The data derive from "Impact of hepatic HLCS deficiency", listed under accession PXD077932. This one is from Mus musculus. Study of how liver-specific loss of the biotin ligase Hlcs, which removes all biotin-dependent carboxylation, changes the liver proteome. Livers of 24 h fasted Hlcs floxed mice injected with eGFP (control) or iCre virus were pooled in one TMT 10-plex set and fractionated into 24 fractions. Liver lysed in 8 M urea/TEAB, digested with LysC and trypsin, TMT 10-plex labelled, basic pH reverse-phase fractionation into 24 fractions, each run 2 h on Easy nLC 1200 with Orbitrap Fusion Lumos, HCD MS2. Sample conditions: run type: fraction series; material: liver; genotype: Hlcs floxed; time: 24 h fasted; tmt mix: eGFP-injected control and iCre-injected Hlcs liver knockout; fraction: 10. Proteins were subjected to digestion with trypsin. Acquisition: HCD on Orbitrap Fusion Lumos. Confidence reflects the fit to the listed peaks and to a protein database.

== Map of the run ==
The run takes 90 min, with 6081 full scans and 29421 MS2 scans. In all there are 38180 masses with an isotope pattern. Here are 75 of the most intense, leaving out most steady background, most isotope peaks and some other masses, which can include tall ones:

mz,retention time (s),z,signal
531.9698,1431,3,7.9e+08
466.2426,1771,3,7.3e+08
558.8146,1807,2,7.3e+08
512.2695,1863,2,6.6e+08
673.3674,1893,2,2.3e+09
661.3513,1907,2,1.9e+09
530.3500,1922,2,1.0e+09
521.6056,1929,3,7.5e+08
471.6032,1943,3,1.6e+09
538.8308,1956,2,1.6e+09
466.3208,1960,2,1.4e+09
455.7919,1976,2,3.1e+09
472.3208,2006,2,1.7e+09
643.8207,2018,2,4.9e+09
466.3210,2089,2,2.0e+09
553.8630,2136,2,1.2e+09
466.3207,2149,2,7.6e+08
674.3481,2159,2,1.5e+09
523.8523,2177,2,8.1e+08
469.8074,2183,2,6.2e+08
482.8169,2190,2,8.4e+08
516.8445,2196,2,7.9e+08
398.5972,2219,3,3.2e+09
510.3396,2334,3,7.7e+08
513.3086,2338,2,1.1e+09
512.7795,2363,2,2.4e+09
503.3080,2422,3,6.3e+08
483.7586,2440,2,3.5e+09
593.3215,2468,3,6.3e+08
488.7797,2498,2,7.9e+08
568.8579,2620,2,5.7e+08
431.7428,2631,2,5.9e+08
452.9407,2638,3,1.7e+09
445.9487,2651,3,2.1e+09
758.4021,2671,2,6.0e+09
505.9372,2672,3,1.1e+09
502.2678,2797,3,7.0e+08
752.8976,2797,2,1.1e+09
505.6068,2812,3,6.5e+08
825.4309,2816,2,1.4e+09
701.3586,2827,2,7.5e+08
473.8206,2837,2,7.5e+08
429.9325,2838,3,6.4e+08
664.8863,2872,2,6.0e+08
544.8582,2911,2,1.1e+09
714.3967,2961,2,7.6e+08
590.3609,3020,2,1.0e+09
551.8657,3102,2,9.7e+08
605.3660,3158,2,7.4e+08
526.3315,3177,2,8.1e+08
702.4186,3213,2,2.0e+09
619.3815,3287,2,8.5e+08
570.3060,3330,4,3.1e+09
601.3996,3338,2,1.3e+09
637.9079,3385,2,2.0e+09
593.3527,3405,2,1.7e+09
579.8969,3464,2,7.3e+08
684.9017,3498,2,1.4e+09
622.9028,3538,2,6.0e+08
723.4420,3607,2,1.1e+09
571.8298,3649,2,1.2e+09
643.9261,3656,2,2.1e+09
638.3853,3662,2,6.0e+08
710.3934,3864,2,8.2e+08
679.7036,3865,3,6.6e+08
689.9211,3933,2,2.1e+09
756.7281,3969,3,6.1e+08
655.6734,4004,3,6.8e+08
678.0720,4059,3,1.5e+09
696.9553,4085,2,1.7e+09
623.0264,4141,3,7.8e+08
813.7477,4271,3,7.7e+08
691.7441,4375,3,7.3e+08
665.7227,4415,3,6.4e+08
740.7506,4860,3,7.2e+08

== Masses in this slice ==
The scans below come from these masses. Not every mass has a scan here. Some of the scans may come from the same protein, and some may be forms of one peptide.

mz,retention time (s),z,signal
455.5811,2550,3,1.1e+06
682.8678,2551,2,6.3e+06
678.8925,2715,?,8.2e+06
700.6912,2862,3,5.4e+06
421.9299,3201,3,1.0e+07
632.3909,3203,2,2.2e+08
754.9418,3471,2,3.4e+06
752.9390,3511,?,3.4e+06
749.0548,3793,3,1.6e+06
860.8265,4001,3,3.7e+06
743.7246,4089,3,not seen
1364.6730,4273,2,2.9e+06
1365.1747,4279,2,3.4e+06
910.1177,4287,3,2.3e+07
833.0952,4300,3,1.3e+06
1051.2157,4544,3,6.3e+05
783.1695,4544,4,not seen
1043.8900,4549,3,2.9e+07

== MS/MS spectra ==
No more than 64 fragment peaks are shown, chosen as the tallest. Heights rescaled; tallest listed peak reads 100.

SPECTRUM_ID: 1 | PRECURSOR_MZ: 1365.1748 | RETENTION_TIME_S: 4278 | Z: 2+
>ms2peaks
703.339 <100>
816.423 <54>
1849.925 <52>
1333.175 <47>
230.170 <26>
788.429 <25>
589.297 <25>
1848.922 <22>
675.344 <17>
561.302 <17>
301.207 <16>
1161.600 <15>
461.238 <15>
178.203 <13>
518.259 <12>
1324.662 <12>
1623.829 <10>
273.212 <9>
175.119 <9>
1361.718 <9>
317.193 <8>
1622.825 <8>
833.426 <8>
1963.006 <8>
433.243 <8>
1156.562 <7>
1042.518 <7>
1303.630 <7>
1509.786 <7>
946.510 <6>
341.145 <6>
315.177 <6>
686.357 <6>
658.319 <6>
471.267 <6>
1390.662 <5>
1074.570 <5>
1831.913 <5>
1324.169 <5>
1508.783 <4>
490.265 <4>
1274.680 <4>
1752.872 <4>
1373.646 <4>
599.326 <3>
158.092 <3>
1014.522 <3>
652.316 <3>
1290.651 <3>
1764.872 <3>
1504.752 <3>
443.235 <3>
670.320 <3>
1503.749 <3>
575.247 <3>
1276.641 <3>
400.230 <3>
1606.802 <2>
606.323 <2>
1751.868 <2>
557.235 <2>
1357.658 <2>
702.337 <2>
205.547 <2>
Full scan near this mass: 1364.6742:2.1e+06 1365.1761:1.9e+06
Interpreted peaks: y1-NH3 = 158.092; y1 = 175.119; tag ion = 230.170; a1 = 273.212; b1 = 301.207; y3 = 317.193; internal-PEN = 341.145; y4-CH4SO = 400.230; a2 = 433.243; b2 = 461.238; y5-CH4SO = 471.267; a3 = 490.265; b3 = 518.259; a4 = 561.302; internal-PENFS = 575.247; b4 = 589.297; y6-CH4SO = 599.326; a5 = 675.344; y7-CH4SO = 686.357; b5 = 703.339; a6 = 788.429; b6 = 816.423; y8-CH4SO = 833.426; y9-CH4SO = 946.510; a8 = 1014.522; b8 = 1042.518; y10-CH4SO = 1074.570; b9 = 1156.562; y11-CH4SO = 1161.600; y12-CH4SO = 1274.680; b10 = 1303.630; y13-CH4SO = 1361.718; b11-NH3 = 1373.646; b11 = 1390.662; b12 = 1503.749; b12 isotope = 1504.752; y14-CH4SO = 1508.783; y14-CH4SO isotope = 1509.786; y15-CH4SO = 1622.825; y15-CH4SO isotope = 1623.829; y16-CH4SO = 1751.868; y16-CH4SO isotope = 1752.872; b15 = 1831.913; y17-CH4SO = 1848.922; y17-CH4SO isotope = 1849.925
Top hit: (tmt)-AC(cam)GANLPENFSISQIFSQAM(ox)AAR via the M+1 peak (prob. 0.99)
Protein: Bifunctional epoxide hydrolase 2 (Ephx2, P34914)

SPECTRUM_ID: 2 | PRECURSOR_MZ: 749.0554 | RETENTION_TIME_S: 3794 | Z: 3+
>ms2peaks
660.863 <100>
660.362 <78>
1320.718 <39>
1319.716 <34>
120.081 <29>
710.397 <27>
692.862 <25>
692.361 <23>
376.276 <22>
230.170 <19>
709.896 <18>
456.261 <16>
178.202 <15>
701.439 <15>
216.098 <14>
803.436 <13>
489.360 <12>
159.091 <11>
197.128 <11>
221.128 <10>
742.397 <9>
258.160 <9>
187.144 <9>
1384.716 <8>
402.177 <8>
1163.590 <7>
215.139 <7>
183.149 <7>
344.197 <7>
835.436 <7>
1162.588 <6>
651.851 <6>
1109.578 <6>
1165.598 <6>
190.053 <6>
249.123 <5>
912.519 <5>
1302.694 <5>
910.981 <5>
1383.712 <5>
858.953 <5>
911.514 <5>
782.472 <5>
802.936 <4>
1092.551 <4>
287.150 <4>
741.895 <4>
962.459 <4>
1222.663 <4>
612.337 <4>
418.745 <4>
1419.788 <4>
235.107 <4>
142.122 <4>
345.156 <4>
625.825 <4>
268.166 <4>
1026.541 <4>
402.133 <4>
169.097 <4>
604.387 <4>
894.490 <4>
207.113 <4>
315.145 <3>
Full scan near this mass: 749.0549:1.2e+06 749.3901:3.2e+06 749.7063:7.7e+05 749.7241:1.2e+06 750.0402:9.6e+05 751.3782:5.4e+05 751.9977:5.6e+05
Interpreted peaks: Imm-F = 120.081; Imm-W = 159.091; a2 = 187.144; b2-H2O = 197.128; b2 = 215.139; tag ion = 230.170; b3-H2O = 344.197; y1 = 376.276; internal-SQW = 402.177; y5²⁺ = 456.261; y9-CH4SO²⁺ = 660.362; y9-CH4SO²⁺ isotope = 660.863; y9²⁺ = 692.361; y9²⁺ isotope = 692.862; y10-CH4SO²⁺ = 709.896; y10-CH4SO²⁺ isotope = 710.397; y10²⁺ = 741.895; y4 = 782.472; y5-NH3 = 894.490; y5 = 911.514; y5 isotope = 912.519; y6 = 1026.541; y7-CH4SO = 1109.578; y8-CH4SO = 1222.663; y9-CH4SO = 1319.716; y9-CH4SO isotope = 1320.718; y9 = 1383.712; y9 isotope = 1384.716
Top hit: ITFSQWVPLM(ox)DESYRK(tmt) (prob. 0.90)
Protein: Bifunctional epoxide hydrolase 2 (Ephx2, P34914)

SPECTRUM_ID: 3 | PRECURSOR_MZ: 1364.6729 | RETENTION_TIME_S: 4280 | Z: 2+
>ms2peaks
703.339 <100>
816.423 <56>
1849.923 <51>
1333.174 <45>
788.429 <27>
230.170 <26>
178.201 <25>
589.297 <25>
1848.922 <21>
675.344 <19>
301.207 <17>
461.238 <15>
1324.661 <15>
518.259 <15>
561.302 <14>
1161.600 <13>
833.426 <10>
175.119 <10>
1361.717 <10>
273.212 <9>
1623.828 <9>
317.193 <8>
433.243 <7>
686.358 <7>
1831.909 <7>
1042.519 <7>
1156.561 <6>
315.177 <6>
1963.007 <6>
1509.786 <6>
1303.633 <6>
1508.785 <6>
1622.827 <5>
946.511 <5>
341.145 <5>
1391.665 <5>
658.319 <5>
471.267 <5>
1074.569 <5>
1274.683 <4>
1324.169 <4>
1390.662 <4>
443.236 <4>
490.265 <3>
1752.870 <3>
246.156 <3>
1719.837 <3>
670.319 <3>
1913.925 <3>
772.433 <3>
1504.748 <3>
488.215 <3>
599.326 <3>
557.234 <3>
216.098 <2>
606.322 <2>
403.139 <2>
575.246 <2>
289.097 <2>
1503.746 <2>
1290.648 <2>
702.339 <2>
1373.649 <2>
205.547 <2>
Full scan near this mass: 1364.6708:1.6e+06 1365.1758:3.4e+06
Interpreted peaks: y1 = 175.119; internal-SQ = 216.098; tag ion = 230.170; y2 = 246.156; a1 = 273.212; internal-C(cam)GA = 289.097; b1 = 301.207; y3 = 317.193; internal-PEN = 341.145; internal-C(cam)GAN = 403.139; a2 = 433.243; b2 = 461.238; y5-CH4SO = 471.267; internal-PENF = 488.215; a3 = 490.265; b3 = 518.259; a4 = 561.302; internal-PENFS = 575.246; b4 = 589.297; y6-CH4SO = 599.326; a5 = 675.344; y7-CH4SO = 686.358; b5 = 703.339; a6 = 788.429; b6 = 816.423; y8-CH4SO = 833.426; y9-CH4SO = 946.511; b8 = 1042.519; y10-CH4SO = 1074.569; b9 = 1156.561; y11-CH4SO = 1161.600; y12-CH4SO = 1274.683; b10 = 1303.633; y13-CH4SO = 1361.717; b11 = 1390.662; b11 isotope = 1391.665; b12 = 1503.746; b12 isotope = 1504.748; y14-CH4SO = 1508.785; y14-CH4SO isotope = 1509.786; y15-CH4SO = 1622.827; y15-CH4SO isotope = 1623.828; b15 = 1831.909; y17-CH4SO = 1848.922
Top hit: (tmt)-AC(cam)GANLPENFSISQIFSQAM(ox)AAR (prob. 0.99)
Protein: Bifunctional epoxide hydrolase 2 (Ephx2, P34914)

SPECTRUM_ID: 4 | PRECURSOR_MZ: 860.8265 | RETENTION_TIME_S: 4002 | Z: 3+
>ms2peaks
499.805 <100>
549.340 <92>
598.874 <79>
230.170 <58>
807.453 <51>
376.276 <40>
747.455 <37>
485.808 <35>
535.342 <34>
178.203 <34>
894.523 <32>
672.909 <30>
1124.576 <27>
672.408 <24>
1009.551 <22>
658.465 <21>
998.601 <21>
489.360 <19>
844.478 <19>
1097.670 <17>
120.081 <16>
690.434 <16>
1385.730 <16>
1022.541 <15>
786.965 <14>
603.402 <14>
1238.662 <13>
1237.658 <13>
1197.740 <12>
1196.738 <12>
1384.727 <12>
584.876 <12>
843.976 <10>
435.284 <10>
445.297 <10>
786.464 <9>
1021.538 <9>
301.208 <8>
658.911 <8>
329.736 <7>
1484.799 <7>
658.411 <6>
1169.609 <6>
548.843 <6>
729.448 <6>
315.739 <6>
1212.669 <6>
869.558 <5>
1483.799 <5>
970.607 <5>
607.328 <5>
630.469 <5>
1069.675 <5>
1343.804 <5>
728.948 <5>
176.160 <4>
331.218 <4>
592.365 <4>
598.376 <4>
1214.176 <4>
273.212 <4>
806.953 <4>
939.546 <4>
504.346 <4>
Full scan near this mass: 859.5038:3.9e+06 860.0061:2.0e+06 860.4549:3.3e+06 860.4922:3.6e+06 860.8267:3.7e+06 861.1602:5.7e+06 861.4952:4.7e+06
Interpreted peaks: Imm-F = 120.081; tag ion = 230.170; a1 = 273.212; b1 = 301.208; b2²⁺ = 329.736; y1 = 376.276; b4²⁺ = 435.284; y2 = 489.360; b5²⁺ = 499.805; b6²⁺ = 549.340; b7²⁺ = 598.874; y3 = 603.402; a2 = 630.469; b2 = 658.465; b8²⁺ = 672.408; b8²⁺ isotope = 672.909; y4 = 690.434; b9²⁺ = 728.948; y5-H2O = 729.448; y5 = 747.455; b10²⁺ = 786.464; b10²⁺ isotope = 786.965; b11²⁺ = 843.976; b11²⁺ isotope = 844.478; b4 = 869.558; y6 = 894.523; a5 = 970.607; b5 = 998.601; y7 = 1009.551; a6 = 1069.675; b6 = 1097.670; y8 = 1124.576; b7 = 1196.738; b7 isotope = 1197.740; y9 = 1237.658; y9 isotope = 1238.662; b8 = 1343.804; y10 = 1384.727; y10 isotope = 1385.730; y11 = 1483.799; y11 isotope = 1484.799
Top hit: (tmt)-AK(tmt)PNEVVFLDDFGSNLK(tmt) (prob. 0.99)
Protein: Bifunctional epoxide hydrolase 2 (Ephx2, P34914)

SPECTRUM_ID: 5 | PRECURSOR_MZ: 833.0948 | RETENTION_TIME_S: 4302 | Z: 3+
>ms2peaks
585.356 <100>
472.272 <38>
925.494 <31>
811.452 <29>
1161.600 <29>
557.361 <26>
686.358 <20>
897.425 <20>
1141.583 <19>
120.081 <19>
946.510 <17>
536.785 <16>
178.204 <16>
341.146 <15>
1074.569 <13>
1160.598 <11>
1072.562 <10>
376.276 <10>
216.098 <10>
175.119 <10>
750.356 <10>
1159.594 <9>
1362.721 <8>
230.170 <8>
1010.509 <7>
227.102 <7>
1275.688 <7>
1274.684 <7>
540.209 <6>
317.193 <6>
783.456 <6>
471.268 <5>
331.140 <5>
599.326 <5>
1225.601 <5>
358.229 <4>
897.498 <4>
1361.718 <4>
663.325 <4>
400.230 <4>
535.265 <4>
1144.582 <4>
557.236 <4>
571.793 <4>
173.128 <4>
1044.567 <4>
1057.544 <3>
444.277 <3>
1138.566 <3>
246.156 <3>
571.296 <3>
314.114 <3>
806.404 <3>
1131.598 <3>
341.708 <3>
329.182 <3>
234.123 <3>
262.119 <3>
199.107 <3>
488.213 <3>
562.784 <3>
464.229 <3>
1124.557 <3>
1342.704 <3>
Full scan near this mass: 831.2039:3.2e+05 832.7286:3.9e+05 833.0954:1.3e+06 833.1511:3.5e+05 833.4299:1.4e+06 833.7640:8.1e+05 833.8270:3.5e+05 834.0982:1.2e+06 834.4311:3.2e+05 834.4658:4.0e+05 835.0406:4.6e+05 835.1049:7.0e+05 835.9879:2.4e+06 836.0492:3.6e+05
Against scan 3, this peptide measures about 231.07 Da lighter. Shared peaks include that scan's y1, y2 and y3. Moved by the same mass: scan 3's b4 to 358.229 (b2 here), b5 to 472.272 (b3 here), b6 to 585.356 (b4 here), b8 to 811.452 (b6 here), b9 to 925.494 (b7 here).
Interpreted peaks: Imm-F = 120.081; y1 = 175.119; internal-PE-CO = 199.107; internal-SQ = 216.098; internal-PE = 227.102; tag ion = 230.170; internal-NF-CO = 234.123; y2 = 246.156; internal-NF = 262.119; y3 = 317.193; internal-ISQ = 329.182; internal-PEN = 341.146; b2 = 358.229; y4-CH4SO = 400.230; a3 = 444.277; y4 = 464.229; y5-CH4SO = 471.268; b3 = 472.272; internal-PENF = 488.213; y5 = 535.265; a4 = 557.361; b4 = 585.356; y6-CH4SO = 599.326; y6 = 663.325; y7-CH4SO = 686.358; y7 = 750.356; a6 = 783.456; b6 = 811.452; y8 = 897.425; a7 = 897.498; b7 = 925.494; y9-CH4SO = 946.510; y9 = 1010.509; a8 = 1044.567; b8 = 1072.562; y10-CH4SO = 1074.569; a9 = 1131.598; y10 = 1138.566; b9-H2O = 1141.583; b9 = 1159.594; b9 isotope = 1160.598; y11-CH4SO = 1161.600; y11 = 1225.601; y12-CH4SO = 1274.684; y12-CH4SO isotope = 1275.688; y13-CH4SO = 1361.718
Top hit: (tmt)-GANLPENFSISQIFSQAM(ox)AAR (prob. 0.99)
Protein: Bifunctional epoxide hydrolase 2 (Ephx2, P34914)

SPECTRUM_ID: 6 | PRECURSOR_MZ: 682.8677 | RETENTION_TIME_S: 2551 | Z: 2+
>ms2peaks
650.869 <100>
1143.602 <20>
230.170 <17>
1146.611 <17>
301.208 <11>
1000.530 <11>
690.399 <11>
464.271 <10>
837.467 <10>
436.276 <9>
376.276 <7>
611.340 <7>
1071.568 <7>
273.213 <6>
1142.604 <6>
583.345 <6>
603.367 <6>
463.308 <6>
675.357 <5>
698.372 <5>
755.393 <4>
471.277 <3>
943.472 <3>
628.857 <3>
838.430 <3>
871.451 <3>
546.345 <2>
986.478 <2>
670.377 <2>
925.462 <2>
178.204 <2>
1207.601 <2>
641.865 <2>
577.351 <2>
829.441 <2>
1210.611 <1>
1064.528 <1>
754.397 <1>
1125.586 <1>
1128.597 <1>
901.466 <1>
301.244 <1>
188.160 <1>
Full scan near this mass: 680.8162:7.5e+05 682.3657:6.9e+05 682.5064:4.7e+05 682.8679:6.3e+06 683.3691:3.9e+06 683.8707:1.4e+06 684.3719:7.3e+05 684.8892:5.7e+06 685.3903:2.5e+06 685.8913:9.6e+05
Interpreted peaks: tag ion = 230.170; a1 = 273.213; b1 = 301.208; y1 = 376.276; a2 = 436.276; y2 = 463.308; b2 = 464.271; y3-CH4SO = 546.345; a3 = 583.345; y4-CH4SO = 603.367; b3 = 611.340; p-CH4SO²⁺ = 650.869; a4 = 670.377; y5-CH4SO = 690.399; b4 = 698.372; y5 = 754.397; b5 = 755.393; y6-CH4SO = 837.467; b6-CH4SO = 838.430; y6 = 901.466; b7-CH4SO = 925.462; y7-CH4SO = 1000.530; y7 = 1064.528
Top hit: (tmt)-AYFSGM(ox)SK(tmt) (prob. 0.99)
Protein: 5-aminolevulinate synthase, non-specific, mitochondrial (Alas1, Q8VC19)

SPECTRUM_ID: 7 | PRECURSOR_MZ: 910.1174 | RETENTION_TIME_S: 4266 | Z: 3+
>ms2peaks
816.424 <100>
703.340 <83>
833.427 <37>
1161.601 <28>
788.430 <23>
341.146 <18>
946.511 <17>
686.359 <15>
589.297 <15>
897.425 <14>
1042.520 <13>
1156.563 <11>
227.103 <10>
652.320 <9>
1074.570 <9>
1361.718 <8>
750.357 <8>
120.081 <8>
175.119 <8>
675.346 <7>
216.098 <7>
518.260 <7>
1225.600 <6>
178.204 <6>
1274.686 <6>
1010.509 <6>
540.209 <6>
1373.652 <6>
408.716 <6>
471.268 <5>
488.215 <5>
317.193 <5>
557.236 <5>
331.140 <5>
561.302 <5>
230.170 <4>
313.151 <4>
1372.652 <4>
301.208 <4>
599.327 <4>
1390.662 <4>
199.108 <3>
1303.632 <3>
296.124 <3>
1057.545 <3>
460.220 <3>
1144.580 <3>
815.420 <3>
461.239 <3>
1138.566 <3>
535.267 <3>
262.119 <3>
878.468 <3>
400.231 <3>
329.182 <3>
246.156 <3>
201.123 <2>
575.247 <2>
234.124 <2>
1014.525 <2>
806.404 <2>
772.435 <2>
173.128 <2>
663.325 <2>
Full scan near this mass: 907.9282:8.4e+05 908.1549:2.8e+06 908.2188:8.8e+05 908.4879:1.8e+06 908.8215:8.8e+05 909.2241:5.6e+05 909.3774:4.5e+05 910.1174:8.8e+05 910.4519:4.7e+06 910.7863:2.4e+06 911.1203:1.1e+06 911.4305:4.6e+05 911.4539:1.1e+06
Same neutral mass as scan 3, in a different charge state and at about the same time. Recurring here: scan 3's b6, b8, b9, b10, b11, y1, y2 and y3.
Interpreted peaks: Imm-F = 120.081; internal-SI-CO = 173.128; y1 = 175.119; internal-PE-CO = 199.108; internal-SI = 201.123; internal-SQ = 216.098; internal-PE = 227.103; tag ion = 230.170; internal-NF-CO = 234.124; y2 = 246.156; internal-NF = 262.119; b1 = 301.208; y3 = 317.193; internal-ISQ = 329.182; internal-PEN = 341.146; y4-CH4SO = 400.231; b2 = 461.239; y5-CH4SO = 471.268; internal-PENF = 488.215; b3 = 518.260; y5 = 535.267; a4 = 561.302; internal-PENFS = 575.247; b4 = 589.297; y6-CH4SO = 599.327; y6 = 663.325; a5 = 675.346; y7-CH4SO = 686.359; b5 = 703.340; y7 = 750.357; a6 = 788.430; b6 = 816.424; y8-CH4SO = 833.427; y8 = 897.425; y9-CH4SO = 946.511; y9 = 1010.509; a8 = 1014.525; b8 = 1042.520; y10-CH4SO = 1074.570; y10 = 1138.566; b9 = 1156.563; y11-CH4SO = 1161.601; y11 = 1225.600; y12-CH4SO = 1274.686; b10 = 1303.632; y13-CH4SO = 1361.718; b11-H2O = 1372.652; b11-H2O isotope = 1373.652; b11 = 1390.662
Top hit: (tmt)-AC(cam)GANLPENFSISQIFSQAM(ox)AAR (prob. 0.99)
Protein: Bifunctional epoxide hydrolase 2 (Ephx2, P34914)

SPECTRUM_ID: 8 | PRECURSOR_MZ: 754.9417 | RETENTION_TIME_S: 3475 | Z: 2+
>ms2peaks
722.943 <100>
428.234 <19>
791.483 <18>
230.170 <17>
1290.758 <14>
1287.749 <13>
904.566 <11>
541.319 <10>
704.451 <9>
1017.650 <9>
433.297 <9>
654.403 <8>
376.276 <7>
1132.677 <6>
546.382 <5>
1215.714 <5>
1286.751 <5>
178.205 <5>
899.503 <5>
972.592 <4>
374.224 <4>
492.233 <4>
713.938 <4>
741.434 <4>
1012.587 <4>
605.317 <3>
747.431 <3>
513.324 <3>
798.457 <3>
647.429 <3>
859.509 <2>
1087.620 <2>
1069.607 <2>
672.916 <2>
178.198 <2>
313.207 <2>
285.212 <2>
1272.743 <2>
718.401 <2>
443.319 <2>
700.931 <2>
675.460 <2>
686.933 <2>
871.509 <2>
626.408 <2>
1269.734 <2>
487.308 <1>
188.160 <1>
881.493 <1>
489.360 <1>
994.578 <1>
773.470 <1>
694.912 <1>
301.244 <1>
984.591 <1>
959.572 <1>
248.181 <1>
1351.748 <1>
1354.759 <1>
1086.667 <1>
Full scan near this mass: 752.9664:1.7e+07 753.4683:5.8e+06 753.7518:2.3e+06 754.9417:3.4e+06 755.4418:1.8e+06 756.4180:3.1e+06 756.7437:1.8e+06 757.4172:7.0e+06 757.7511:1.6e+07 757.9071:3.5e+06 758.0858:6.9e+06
Interpreted peaks: tag ion = 230.170; y1 = 376.276; b2-CH4SO = 428.234; y2 = 433.297; b2 = 492.233; b3-CH4SO = 541.319; y3 = 546.382; b3 = 605.317; y4 = 647.429; b4-CH4SO = 654.403; y5 = 704.451; b4 = 718.401; p-CH4SO²⁺ = 722.943; b5-CH4SO = 741.434; y6-H2O = 773.470; y6 = 791.483; b6-CH4SO = 798.457; b7-CH4SO = 899.503; y7 = 904.566; b8-CH4SO = 1012.587; y8 = 1017.650; b9-CH4SO = 1069.607; y9 = 1132.677
Top hit: (tmt)-M(ox)DIISGTLGK(tmt) (prob. 0.99)
Protein: 5-aminolevulinate synthase, non-specific, mitochondrial (Alas1, Q8VC19)

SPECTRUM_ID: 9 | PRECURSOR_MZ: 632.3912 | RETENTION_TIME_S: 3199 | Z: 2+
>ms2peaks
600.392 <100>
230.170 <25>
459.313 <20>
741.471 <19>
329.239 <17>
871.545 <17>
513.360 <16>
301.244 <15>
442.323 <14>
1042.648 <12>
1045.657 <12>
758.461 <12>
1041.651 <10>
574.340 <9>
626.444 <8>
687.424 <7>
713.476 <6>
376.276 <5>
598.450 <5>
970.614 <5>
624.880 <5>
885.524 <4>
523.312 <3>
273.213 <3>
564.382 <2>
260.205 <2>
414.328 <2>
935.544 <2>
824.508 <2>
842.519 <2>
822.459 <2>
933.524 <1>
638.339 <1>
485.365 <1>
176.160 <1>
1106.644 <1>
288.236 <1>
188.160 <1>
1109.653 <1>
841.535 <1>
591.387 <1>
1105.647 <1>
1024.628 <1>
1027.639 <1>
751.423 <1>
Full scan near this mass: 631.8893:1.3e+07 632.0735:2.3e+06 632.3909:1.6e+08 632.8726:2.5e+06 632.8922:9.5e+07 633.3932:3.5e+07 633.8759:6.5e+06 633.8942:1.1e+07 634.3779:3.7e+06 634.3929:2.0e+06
Interpreted peaks: tag ion = 230.170; a1 = 301.244; b1 = 329.239; y1 = 376.276; a2 = 414.328; b2 = 442.323; y2-CH4SO = 459.313; a3 = 485.365; b3 = 513.360; y2 = 523.312; y3-CH4SO = 574.340; a4 = 598.450; p-CH4SO²⁺ = 600.392; b4 = 626.444; y3 = 638.339; y4-CH4SO = 687.424; a5 = 713.476; b5 = 741.471; y4 = 751.423; y5-CH4SO = 758.461; y5 = 822.459; b6-CH4SO = 824.508; y6-CH4SO = 871.545; y6 = 935.544
Top hit: (tmt)-VLAIDM(ox)K(tmt) (prob. 0.99)
Protein: Bifunctional epoxide hydrolase 2 (Ephx2, P34914)

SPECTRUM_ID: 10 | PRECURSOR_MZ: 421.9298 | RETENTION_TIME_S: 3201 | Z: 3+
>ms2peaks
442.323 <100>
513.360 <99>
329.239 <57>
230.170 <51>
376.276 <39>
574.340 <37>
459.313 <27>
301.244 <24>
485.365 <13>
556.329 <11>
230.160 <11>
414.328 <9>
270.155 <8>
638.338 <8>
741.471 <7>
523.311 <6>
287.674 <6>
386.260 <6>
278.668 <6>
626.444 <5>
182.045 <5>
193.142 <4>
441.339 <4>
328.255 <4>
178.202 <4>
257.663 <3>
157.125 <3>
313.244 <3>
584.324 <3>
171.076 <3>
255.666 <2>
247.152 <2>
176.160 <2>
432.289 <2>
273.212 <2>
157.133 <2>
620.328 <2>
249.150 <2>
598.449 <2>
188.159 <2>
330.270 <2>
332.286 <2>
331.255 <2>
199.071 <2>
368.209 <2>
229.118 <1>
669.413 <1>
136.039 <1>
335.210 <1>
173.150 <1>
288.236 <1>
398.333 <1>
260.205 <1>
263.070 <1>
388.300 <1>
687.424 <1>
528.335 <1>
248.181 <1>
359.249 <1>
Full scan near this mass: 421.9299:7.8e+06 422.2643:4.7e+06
Same neutral mass as scan 9, at another charge and at about the same time. The peaks in common include that scan's b1, b2, b3, b4, b5, y1, y2 and y3.
Interpreted peaks: internal-ID = 229.118; tag ion = 230.170; internal-DM(ox) = 263.070; a1 = 301.244; b1 = 329.239; y1-NH3 = 359.249; y1 = 376.276; a2 = 414.328; b2 = 442.323; y2-CH4SO = 459.313; a3 = 485.365; b3 = 513.360; y2 = 523.311; y3-CH4SO = 574.340; a4 = 598.449; y3-H2O = 620.328; b4 = 626.444; y3 = 638.338; y4-CH4SO = 687.424; b5 = 741.471
Top hit: (tmt)-VLAIDM(ox)K(tmt) (prob. 0.99)
Protein: Bifunctional epoxide hydrolase 2 (Ephx2, P34914)

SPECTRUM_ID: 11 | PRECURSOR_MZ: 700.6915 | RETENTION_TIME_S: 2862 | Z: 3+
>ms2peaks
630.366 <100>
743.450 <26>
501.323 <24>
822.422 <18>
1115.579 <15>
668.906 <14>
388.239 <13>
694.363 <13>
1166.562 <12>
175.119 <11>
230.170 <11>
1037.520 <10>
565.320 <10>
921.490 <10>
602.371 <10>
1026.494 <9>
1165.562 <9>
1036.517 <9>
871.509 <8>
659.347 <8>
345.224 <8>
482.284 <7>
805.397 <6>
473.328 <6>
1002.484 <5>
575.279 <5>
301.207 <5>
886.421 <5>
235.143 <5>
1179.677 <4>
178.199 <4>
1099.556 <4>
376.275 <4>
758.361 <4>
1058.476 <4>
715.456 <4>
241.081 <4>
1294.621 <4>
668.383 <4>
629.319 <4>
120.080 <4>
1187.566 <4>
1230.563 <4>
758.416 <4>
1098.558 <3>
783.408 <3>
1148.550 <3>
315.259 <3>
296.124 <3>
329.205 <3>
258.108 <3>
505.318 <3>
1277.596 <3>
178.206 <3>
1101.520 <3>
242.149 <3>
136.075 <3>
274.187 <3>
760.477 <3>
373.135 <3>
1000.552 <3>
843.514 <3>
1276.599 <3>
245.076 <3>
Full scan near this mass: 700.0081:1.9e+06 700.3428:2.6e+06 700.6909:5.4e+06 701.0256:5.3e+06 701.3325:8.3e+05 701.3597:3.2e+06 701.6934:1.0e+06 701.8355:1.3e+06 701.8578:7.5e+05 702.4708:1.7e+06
Interpreted peaks: y1 = 175.119; tag ion = 230.170; internal-LQ = 242.149; internal-ED = 245.076; internal-QE = 258.108; y2 = 274.187; b1 = 301.207; y3 = 345.224; internal-QED = 373.135; b2 = 388.239; a3 = 473.328; y4 = 482.284; b3 = 501.323; y5-CH4SO = 565.320; a4 = 602.371; y5 = 629.319; b4 = 630.366; y6-CH4SO = 694.363; a5 = 715.456; b5 = 743.450; y6 = 758.361; y7-CH4SO = 822.422; a6 = 843.514; b6 = 871.509; y7 = 886.421; y8-CH4SO = 921.490; b7 = 1000.552; y9-CH4SO = 1036.517; y9-CH4SO isotope = 1037.520; b8-NH3 = 1098.558; b8-NH3 isotope = 1099.556; b8 = 1115.579; y10-CH4SO = 1165.562; y10-CH4SO isotope = 1166.562
Top hit: (tmt)-ASLELQEDVQEM(ox)HAVR (prob. 0.99)
Protein: 5-aminolevulinate synthase, non-specific, mitochondrial (Alas1, Q8VC19)

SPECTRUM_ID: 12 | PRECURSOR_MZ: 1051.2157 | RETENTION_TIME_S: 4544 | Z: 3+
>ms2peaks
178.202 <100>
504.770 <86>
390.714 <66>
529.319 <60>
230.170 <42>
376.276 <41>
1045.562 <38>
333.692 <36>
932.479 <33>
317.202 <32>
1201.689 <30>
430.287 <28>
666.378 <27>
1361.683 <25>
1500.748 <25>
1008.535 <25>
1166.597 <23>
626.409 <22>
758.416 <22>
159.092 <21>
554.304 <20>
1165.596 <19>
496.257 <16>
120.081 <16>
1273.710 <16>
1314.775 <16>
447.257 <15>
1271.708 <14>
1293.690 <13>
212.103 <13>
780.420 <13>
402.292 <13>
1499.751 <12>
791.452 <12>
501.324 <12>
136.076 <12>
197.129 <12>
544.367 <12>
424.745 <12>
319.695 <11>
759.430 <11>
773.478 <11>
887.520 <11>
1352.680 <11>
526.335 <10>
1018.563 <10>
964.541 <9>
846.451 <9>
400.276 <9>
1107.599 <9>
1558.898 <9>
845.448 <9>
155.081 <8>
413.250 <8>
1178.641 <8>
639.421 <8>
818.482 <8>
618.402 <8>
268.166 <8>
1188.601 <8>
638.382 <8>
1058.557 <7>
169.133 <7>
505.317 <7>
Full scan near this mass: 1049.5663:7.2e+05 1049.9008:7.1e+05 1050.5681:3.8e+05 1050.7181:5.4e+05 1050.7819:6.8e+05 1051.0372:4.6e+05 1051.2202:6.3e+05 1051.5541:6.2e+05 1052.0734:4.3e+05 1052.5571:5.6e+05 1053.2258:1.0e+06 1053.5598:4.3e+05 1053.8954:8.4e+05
Interpreted peaks: Imm-F = 120.081; Imm-Y = 136.076; tag ion = 230.170; b1 = 317.202; y1 = 376.276; a2 = 402.292; b2 = 430.287; y2 = 505.317; y3 = 618.402; b4 = 626.409; b5 = 773.478; y5 = 818.482; b6 = 887.520; y7 = 1018.563; b8 = 1178.641; y10 = 1271.708; b9-H2O = 1273.710; y21-H2O²⁺ = 1352.680; y21²⁺ = 1361.683
Top hit: (tmt)-SIPVFNYQLYFQEPGVAEAELEK(tmt) with a sodium ion in place of a proton (+21.982 Da); the site is not settled (prob. 0.90)
Protein: Bifunctional epoxide hydrolase 2 (Ephx2, P34914)

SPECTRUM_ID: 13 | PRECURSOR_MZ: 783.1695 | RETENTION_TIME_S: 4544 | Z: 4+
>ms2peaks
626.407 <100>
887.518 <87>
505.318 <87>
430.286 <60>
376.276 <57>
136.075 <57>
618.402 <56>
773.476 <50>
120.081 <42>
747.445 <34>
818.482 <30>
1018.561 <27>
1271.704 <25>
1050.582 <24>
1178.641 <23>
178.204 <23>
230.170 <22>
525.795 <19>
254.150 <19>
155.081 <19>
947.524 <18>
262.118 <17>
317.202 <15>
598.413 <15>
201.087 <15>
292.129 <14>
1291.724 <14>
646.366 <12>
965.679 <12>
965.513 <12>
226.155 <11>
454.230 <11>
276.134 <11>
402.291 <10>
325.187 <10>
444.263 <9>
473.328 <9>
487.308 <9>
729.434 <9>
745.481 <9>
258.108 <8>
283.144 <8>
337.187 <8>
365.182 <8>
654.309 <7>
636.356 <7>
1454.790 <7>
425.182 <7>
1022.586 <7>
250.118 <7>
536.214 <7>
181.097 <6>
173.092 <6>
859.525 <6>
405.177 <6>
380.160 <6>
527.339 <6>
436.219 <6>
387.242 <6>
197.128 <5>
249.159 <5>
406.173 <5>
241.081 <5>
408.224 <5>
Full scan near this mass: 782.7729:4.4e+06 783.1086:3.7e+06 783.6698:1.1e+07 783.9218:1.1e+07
Compared with scan 12, this peptide measures about 21.98 Da lighter. The peaks in common include that scan's b6, b8, y1, y2, y3, y5, y7 and y10.
Interpreted peaks: Imm-F = 120.081; Imm-Y = 136.075; internal-PG = 155.081; internal-AE-CO = 173.092; internal-PV = 197.128; internal-AE = 201.087; tag ion = 230.170; internal-PGV = 254.150; internal-QE = 258.108; internal-FN = 262.118; internal-FQ = 276.134; internal-YQ = 292.129; b1 = 317.202; internal-PGVA = 325.187; y1 = 376.276; a2 = 402.291; internal-FQE = 405.177; internal-NYQ = 406.173; internal-FNY = 425.182; b2 = 430.286; internal-PGVAE = 454.230; y2-H2O = 487.308; y2 = 505.318; b3 = 527.339; a4 = 598.413; y3 = 618.402; b4 = 626.407; y10²⁺ = 636.356; y4-H2O = 729.434; a5 = 745.481; y4 = 747.445; b5 = 773.476; y5 = 818.482; a6 = 859.525; b6 = 887.518; y6 = 947.524; y7 = 1018.561; a7 = 1022.586; b7 = 1050.582; b8 = 1178.641; y10 = 1271.704; b9 = 1291.724; b10 = 1454.790
Top hit: (tmt)-SIPVFNYQLYFQEPGVAEAELEK(tmt) (prob. 0.99)
Protein: Bifunctional epoxide hydrolase 2 (Ephx2, P34914)

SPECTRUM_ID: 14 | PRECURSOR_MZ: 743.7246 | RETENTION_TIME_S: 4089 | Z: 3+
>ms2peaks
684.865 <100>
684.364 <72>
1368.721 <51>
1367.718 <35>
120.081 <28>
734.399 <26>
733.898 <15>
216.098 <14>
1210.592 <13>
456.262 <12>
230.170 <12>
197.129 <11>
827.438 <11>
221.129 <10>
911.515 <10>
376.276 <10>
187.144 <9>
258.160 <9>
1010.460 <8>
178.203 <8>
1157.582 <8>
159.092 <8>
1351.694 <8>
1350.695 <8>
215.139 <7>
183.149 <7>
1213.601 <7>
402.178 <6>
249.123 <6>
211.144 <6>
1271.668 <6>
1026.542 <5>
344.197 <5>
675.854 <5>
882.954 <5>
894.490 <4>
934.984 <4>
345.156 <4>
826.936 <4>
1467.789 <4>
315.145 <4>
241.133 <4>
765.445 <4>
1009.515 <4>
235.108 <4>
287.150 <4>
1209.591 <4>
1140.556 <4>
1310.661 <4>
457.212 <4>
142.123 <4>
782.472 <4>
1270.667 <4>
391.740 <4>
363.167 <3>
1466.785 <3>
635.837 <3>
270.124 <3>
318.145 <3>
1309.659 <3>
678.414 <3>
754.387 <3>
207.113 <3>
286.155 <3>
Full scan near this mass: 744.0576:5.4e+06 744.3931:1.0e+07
Against scan 2, the neutral mass is about 15.99 Da lighter. Recurring here: that scan's b2, y1, y4, y5, y5²⁺ and y6. Moved by the same mass, divided by the ion's charge: scan 2's y9 to 1367.718, y9²⁺ to 684.364, y10²⁺ to 733.898.
Interpreted peaks: Imm-F = 120.081; Imm-W = 159.092; internal-PL-CO = 183.149; a2 = 187.144; b2-H2O = 197.129; internal-FS-CO = 207.113; internal-PL = 211.144; b2 = 215.139; internal-SQ = 216.098; internal-TF-CO = 221.129; tag ion = 230.170; internal-FS = 235.108; internal-TF = 249.123; internal-WV-CO = 258.160; internal-WV = 286.155; internal-QW-CO = 287.150; internal-QW = 315.145; b3-H2O = 344.197; internal-FSQ-H2O = 345.156; internal-FSQ = 363.167; y1 = 376.276; y4²⁺ = 391.740; internal-SQW = 402.178; y5²⁺ = 456.262; internal-PLMD = 457.212; y8²⁺ = 635.837; y9-NH3²⁺ = 675.854; y3-NH3 = 678.414; y9²⁺ = 684.364; y9²⁺ isotope = 684.865; y10²⁺ = 733.898; y10²⁺ isotope = 734.399; y4-NH3 = 765.445; y4 = 782.472; y11²⁺ = 826.936; y5-NH3 = 894.490; y5 = 911.515; y6-NH3 = 1009.515; y6 = 1026.542; y7-NH3 = 1140.556; y7 = 1157.582; y8 = 1270.667; y9-NH3 = 1350.695; y9-NH3 isotope = 1351.694; y9 = 1367.718; y9 isotope = 1368.721; y10 = 1466.785; y10 isotope = 1467.789
Top hit: ITFSQWVPLMDESYRK(tmt) (prob. 0.99)
Protein: Bifunctional epoxide hydrolase 2 (Ephx2, P34914)

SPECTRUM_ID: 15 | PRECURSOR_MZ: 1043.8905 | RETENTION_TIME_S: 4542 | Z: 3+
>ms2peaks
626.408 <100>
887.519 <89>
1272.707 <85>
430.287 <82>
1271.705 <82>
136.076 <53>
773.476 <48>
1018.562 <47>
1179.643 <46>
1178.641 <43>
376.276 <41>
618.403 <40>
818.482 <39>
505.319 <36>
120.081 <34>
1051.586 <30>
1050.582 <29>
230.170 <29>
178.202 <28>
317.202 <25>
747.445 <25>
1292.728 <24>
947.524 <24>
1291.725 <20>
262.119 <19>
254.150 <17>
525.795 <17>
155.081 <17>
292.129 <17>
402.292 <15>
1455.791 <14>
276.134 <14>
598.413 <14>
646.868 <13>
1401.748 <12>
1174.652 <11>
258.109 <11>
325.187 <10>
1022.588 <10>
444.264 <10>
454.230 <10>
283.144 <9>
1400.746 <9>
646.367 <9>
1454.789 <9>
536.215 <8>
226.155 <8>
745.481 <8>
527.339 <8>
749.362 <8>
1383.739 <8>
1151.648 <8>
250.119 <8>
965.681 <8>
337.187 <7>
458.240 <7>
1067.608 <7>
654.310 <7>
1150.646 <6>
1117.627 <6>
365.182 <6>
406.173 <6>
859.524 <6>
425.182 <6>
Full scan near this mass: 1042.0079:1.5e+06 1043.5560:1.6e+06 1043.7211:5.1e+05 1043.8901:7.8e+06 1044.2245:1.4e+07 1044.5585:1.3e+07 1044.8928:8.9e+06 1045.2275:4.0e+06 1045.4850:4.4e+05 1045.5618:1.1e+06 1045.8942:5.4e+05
Same neutral mass as scan 13, in a different charge state and at about the same time. The peaks in common include scan 13's y1, y2, y3, y4, y5, y6, y7 and y10.
Interpreted peaks: Imm-F = 120.081; Imm-Y = 136.076; internal-PG = 155.081; tag ion = 230.170; internal-PGV = 254.150; internal-QE = 258.109; internal-FN = 262.119; internal-FQ = 276.134; internal-YQ = 292.129; b1 = 317.202; internal-PGVA = 325.187; y1 = 376.276; a2 = 402.292; internal-NYQ = 406.173; internal-FNY = 425.182; b2 = 430.287; internal-PGVAE = 454.230; internal-PVFN = 458.240; y2 = 505.319; b3 = 527.339; a4 = 598.413; y3 = 618.403; b4 = 626.408; a5 = 745.481; y4 = 747.445; internal-PVFNYQ = 749.362; b5 = 773.476; y5 = 818.482; a6 = 859.524; b6 = 887.519; y6 = 947.524; y7 = 1018.562; a7 = 1022.588; b7 = 1050.582; b7 isotope = 1051.586; y8 = 1117.627; a8 = 1150.646; a8 isotope = 1151.648; y9 = 1174.652; b8 = 1178.641; b8 isotope = 1179.643; y10 = 1271.705; y10 isotope = 1272.707; b9 = 1291.725; b9 isotope = 1292.728; y11 = 1400.746; y11 isotope = 1401.748; b10 = 1454.789; b10 isotope = 1455.791
Top hit: (tmt)-SIPVFNYQLYFQEPGVAEAELEK(tmt) (prob. 0.99)
Protein: Bifunctional epoxide hydrolase 2 (Ephx2, P34914)

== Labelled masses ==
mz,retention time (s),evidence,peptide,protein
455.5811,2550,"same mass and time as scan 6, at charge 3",(tmt)-AYFSGM(ox)SK(tmt),Alas1
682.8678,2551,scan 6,(tmt)-AYFSGM(ox)SK(tmt),Alas1
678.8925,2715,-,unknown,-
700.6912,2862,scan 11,(tmt)-ASLELQEDVQEM(ox)HAVR,Alas1
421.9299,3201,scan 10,(tmt)-VLAIDM(ox)K(tmt),Ephx2
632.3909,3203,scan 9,(tmt)-VLAIDM(ox)K(tmt),Ephx2
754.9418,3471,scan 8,(tmt)-M(ox)DIISGTLGK(tmt),Alas1
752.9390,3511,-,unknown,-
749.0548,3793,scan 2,ITFSQWVPLM(ox)DESYRK(tmt),Ephx2
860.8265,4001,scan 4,(tmt)-AK(tmt)PNEVVFLDDFGSNLK(tmt),Ephx2
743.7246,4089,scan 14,ITFSQWVPLMDESYRK(tmt),Ephx2
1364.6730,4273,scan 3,(tmt)-AC(cam)GANLPENFSISQIFSQAM(ox)AAR,Ephx2
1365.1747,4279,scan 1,(tmt)-AC(cam)GANLPENFSISQIFSQAM(ox)AAR via the M+1 peak,Ephx2
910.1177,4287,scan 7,(tmt)-AC(cam)GANLPENFSISQIFSQAM(ox)AAR,Ephx2
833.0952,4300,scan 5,(tmt)-GANLPENFSISQIFSQAM(ox)AAR,Ephx2
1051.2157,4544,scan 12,"(tmt)-SIPVFNYQLYFQEPGVAEAELEK(tmt) plus a sodium ion in place of a proton (+21.982 Da), site not determined",Ephx2
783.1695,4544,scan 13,(tmt)-SIPVFNYQLYFQEPGVAEAELEK(tmt),Ephx2
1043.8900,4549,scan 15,(tmt)-SIPVFNYQLYFQEPGVAEAELEK(tmt),Ephx2

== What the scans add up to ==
- Scans 1, 2, 3, 4, 5, 7, 9, 10, 12, 13, 14 and 15: 6 peptides of Bifunctional epoxide hydrolase 2 (Ephx2, P34914). These scans cover residues 58-73, 77-99, 175-191, 286-292 and 375-397 of its 554 residues.
- Scans 6, 8 and 11: 3 peptides of 5-aminolevulinate synthase, non-specific, mitochondrial (Alas1, Q8VC19). These scans cover residues 128-143, 438-447 and 629-636 of its 642 residues.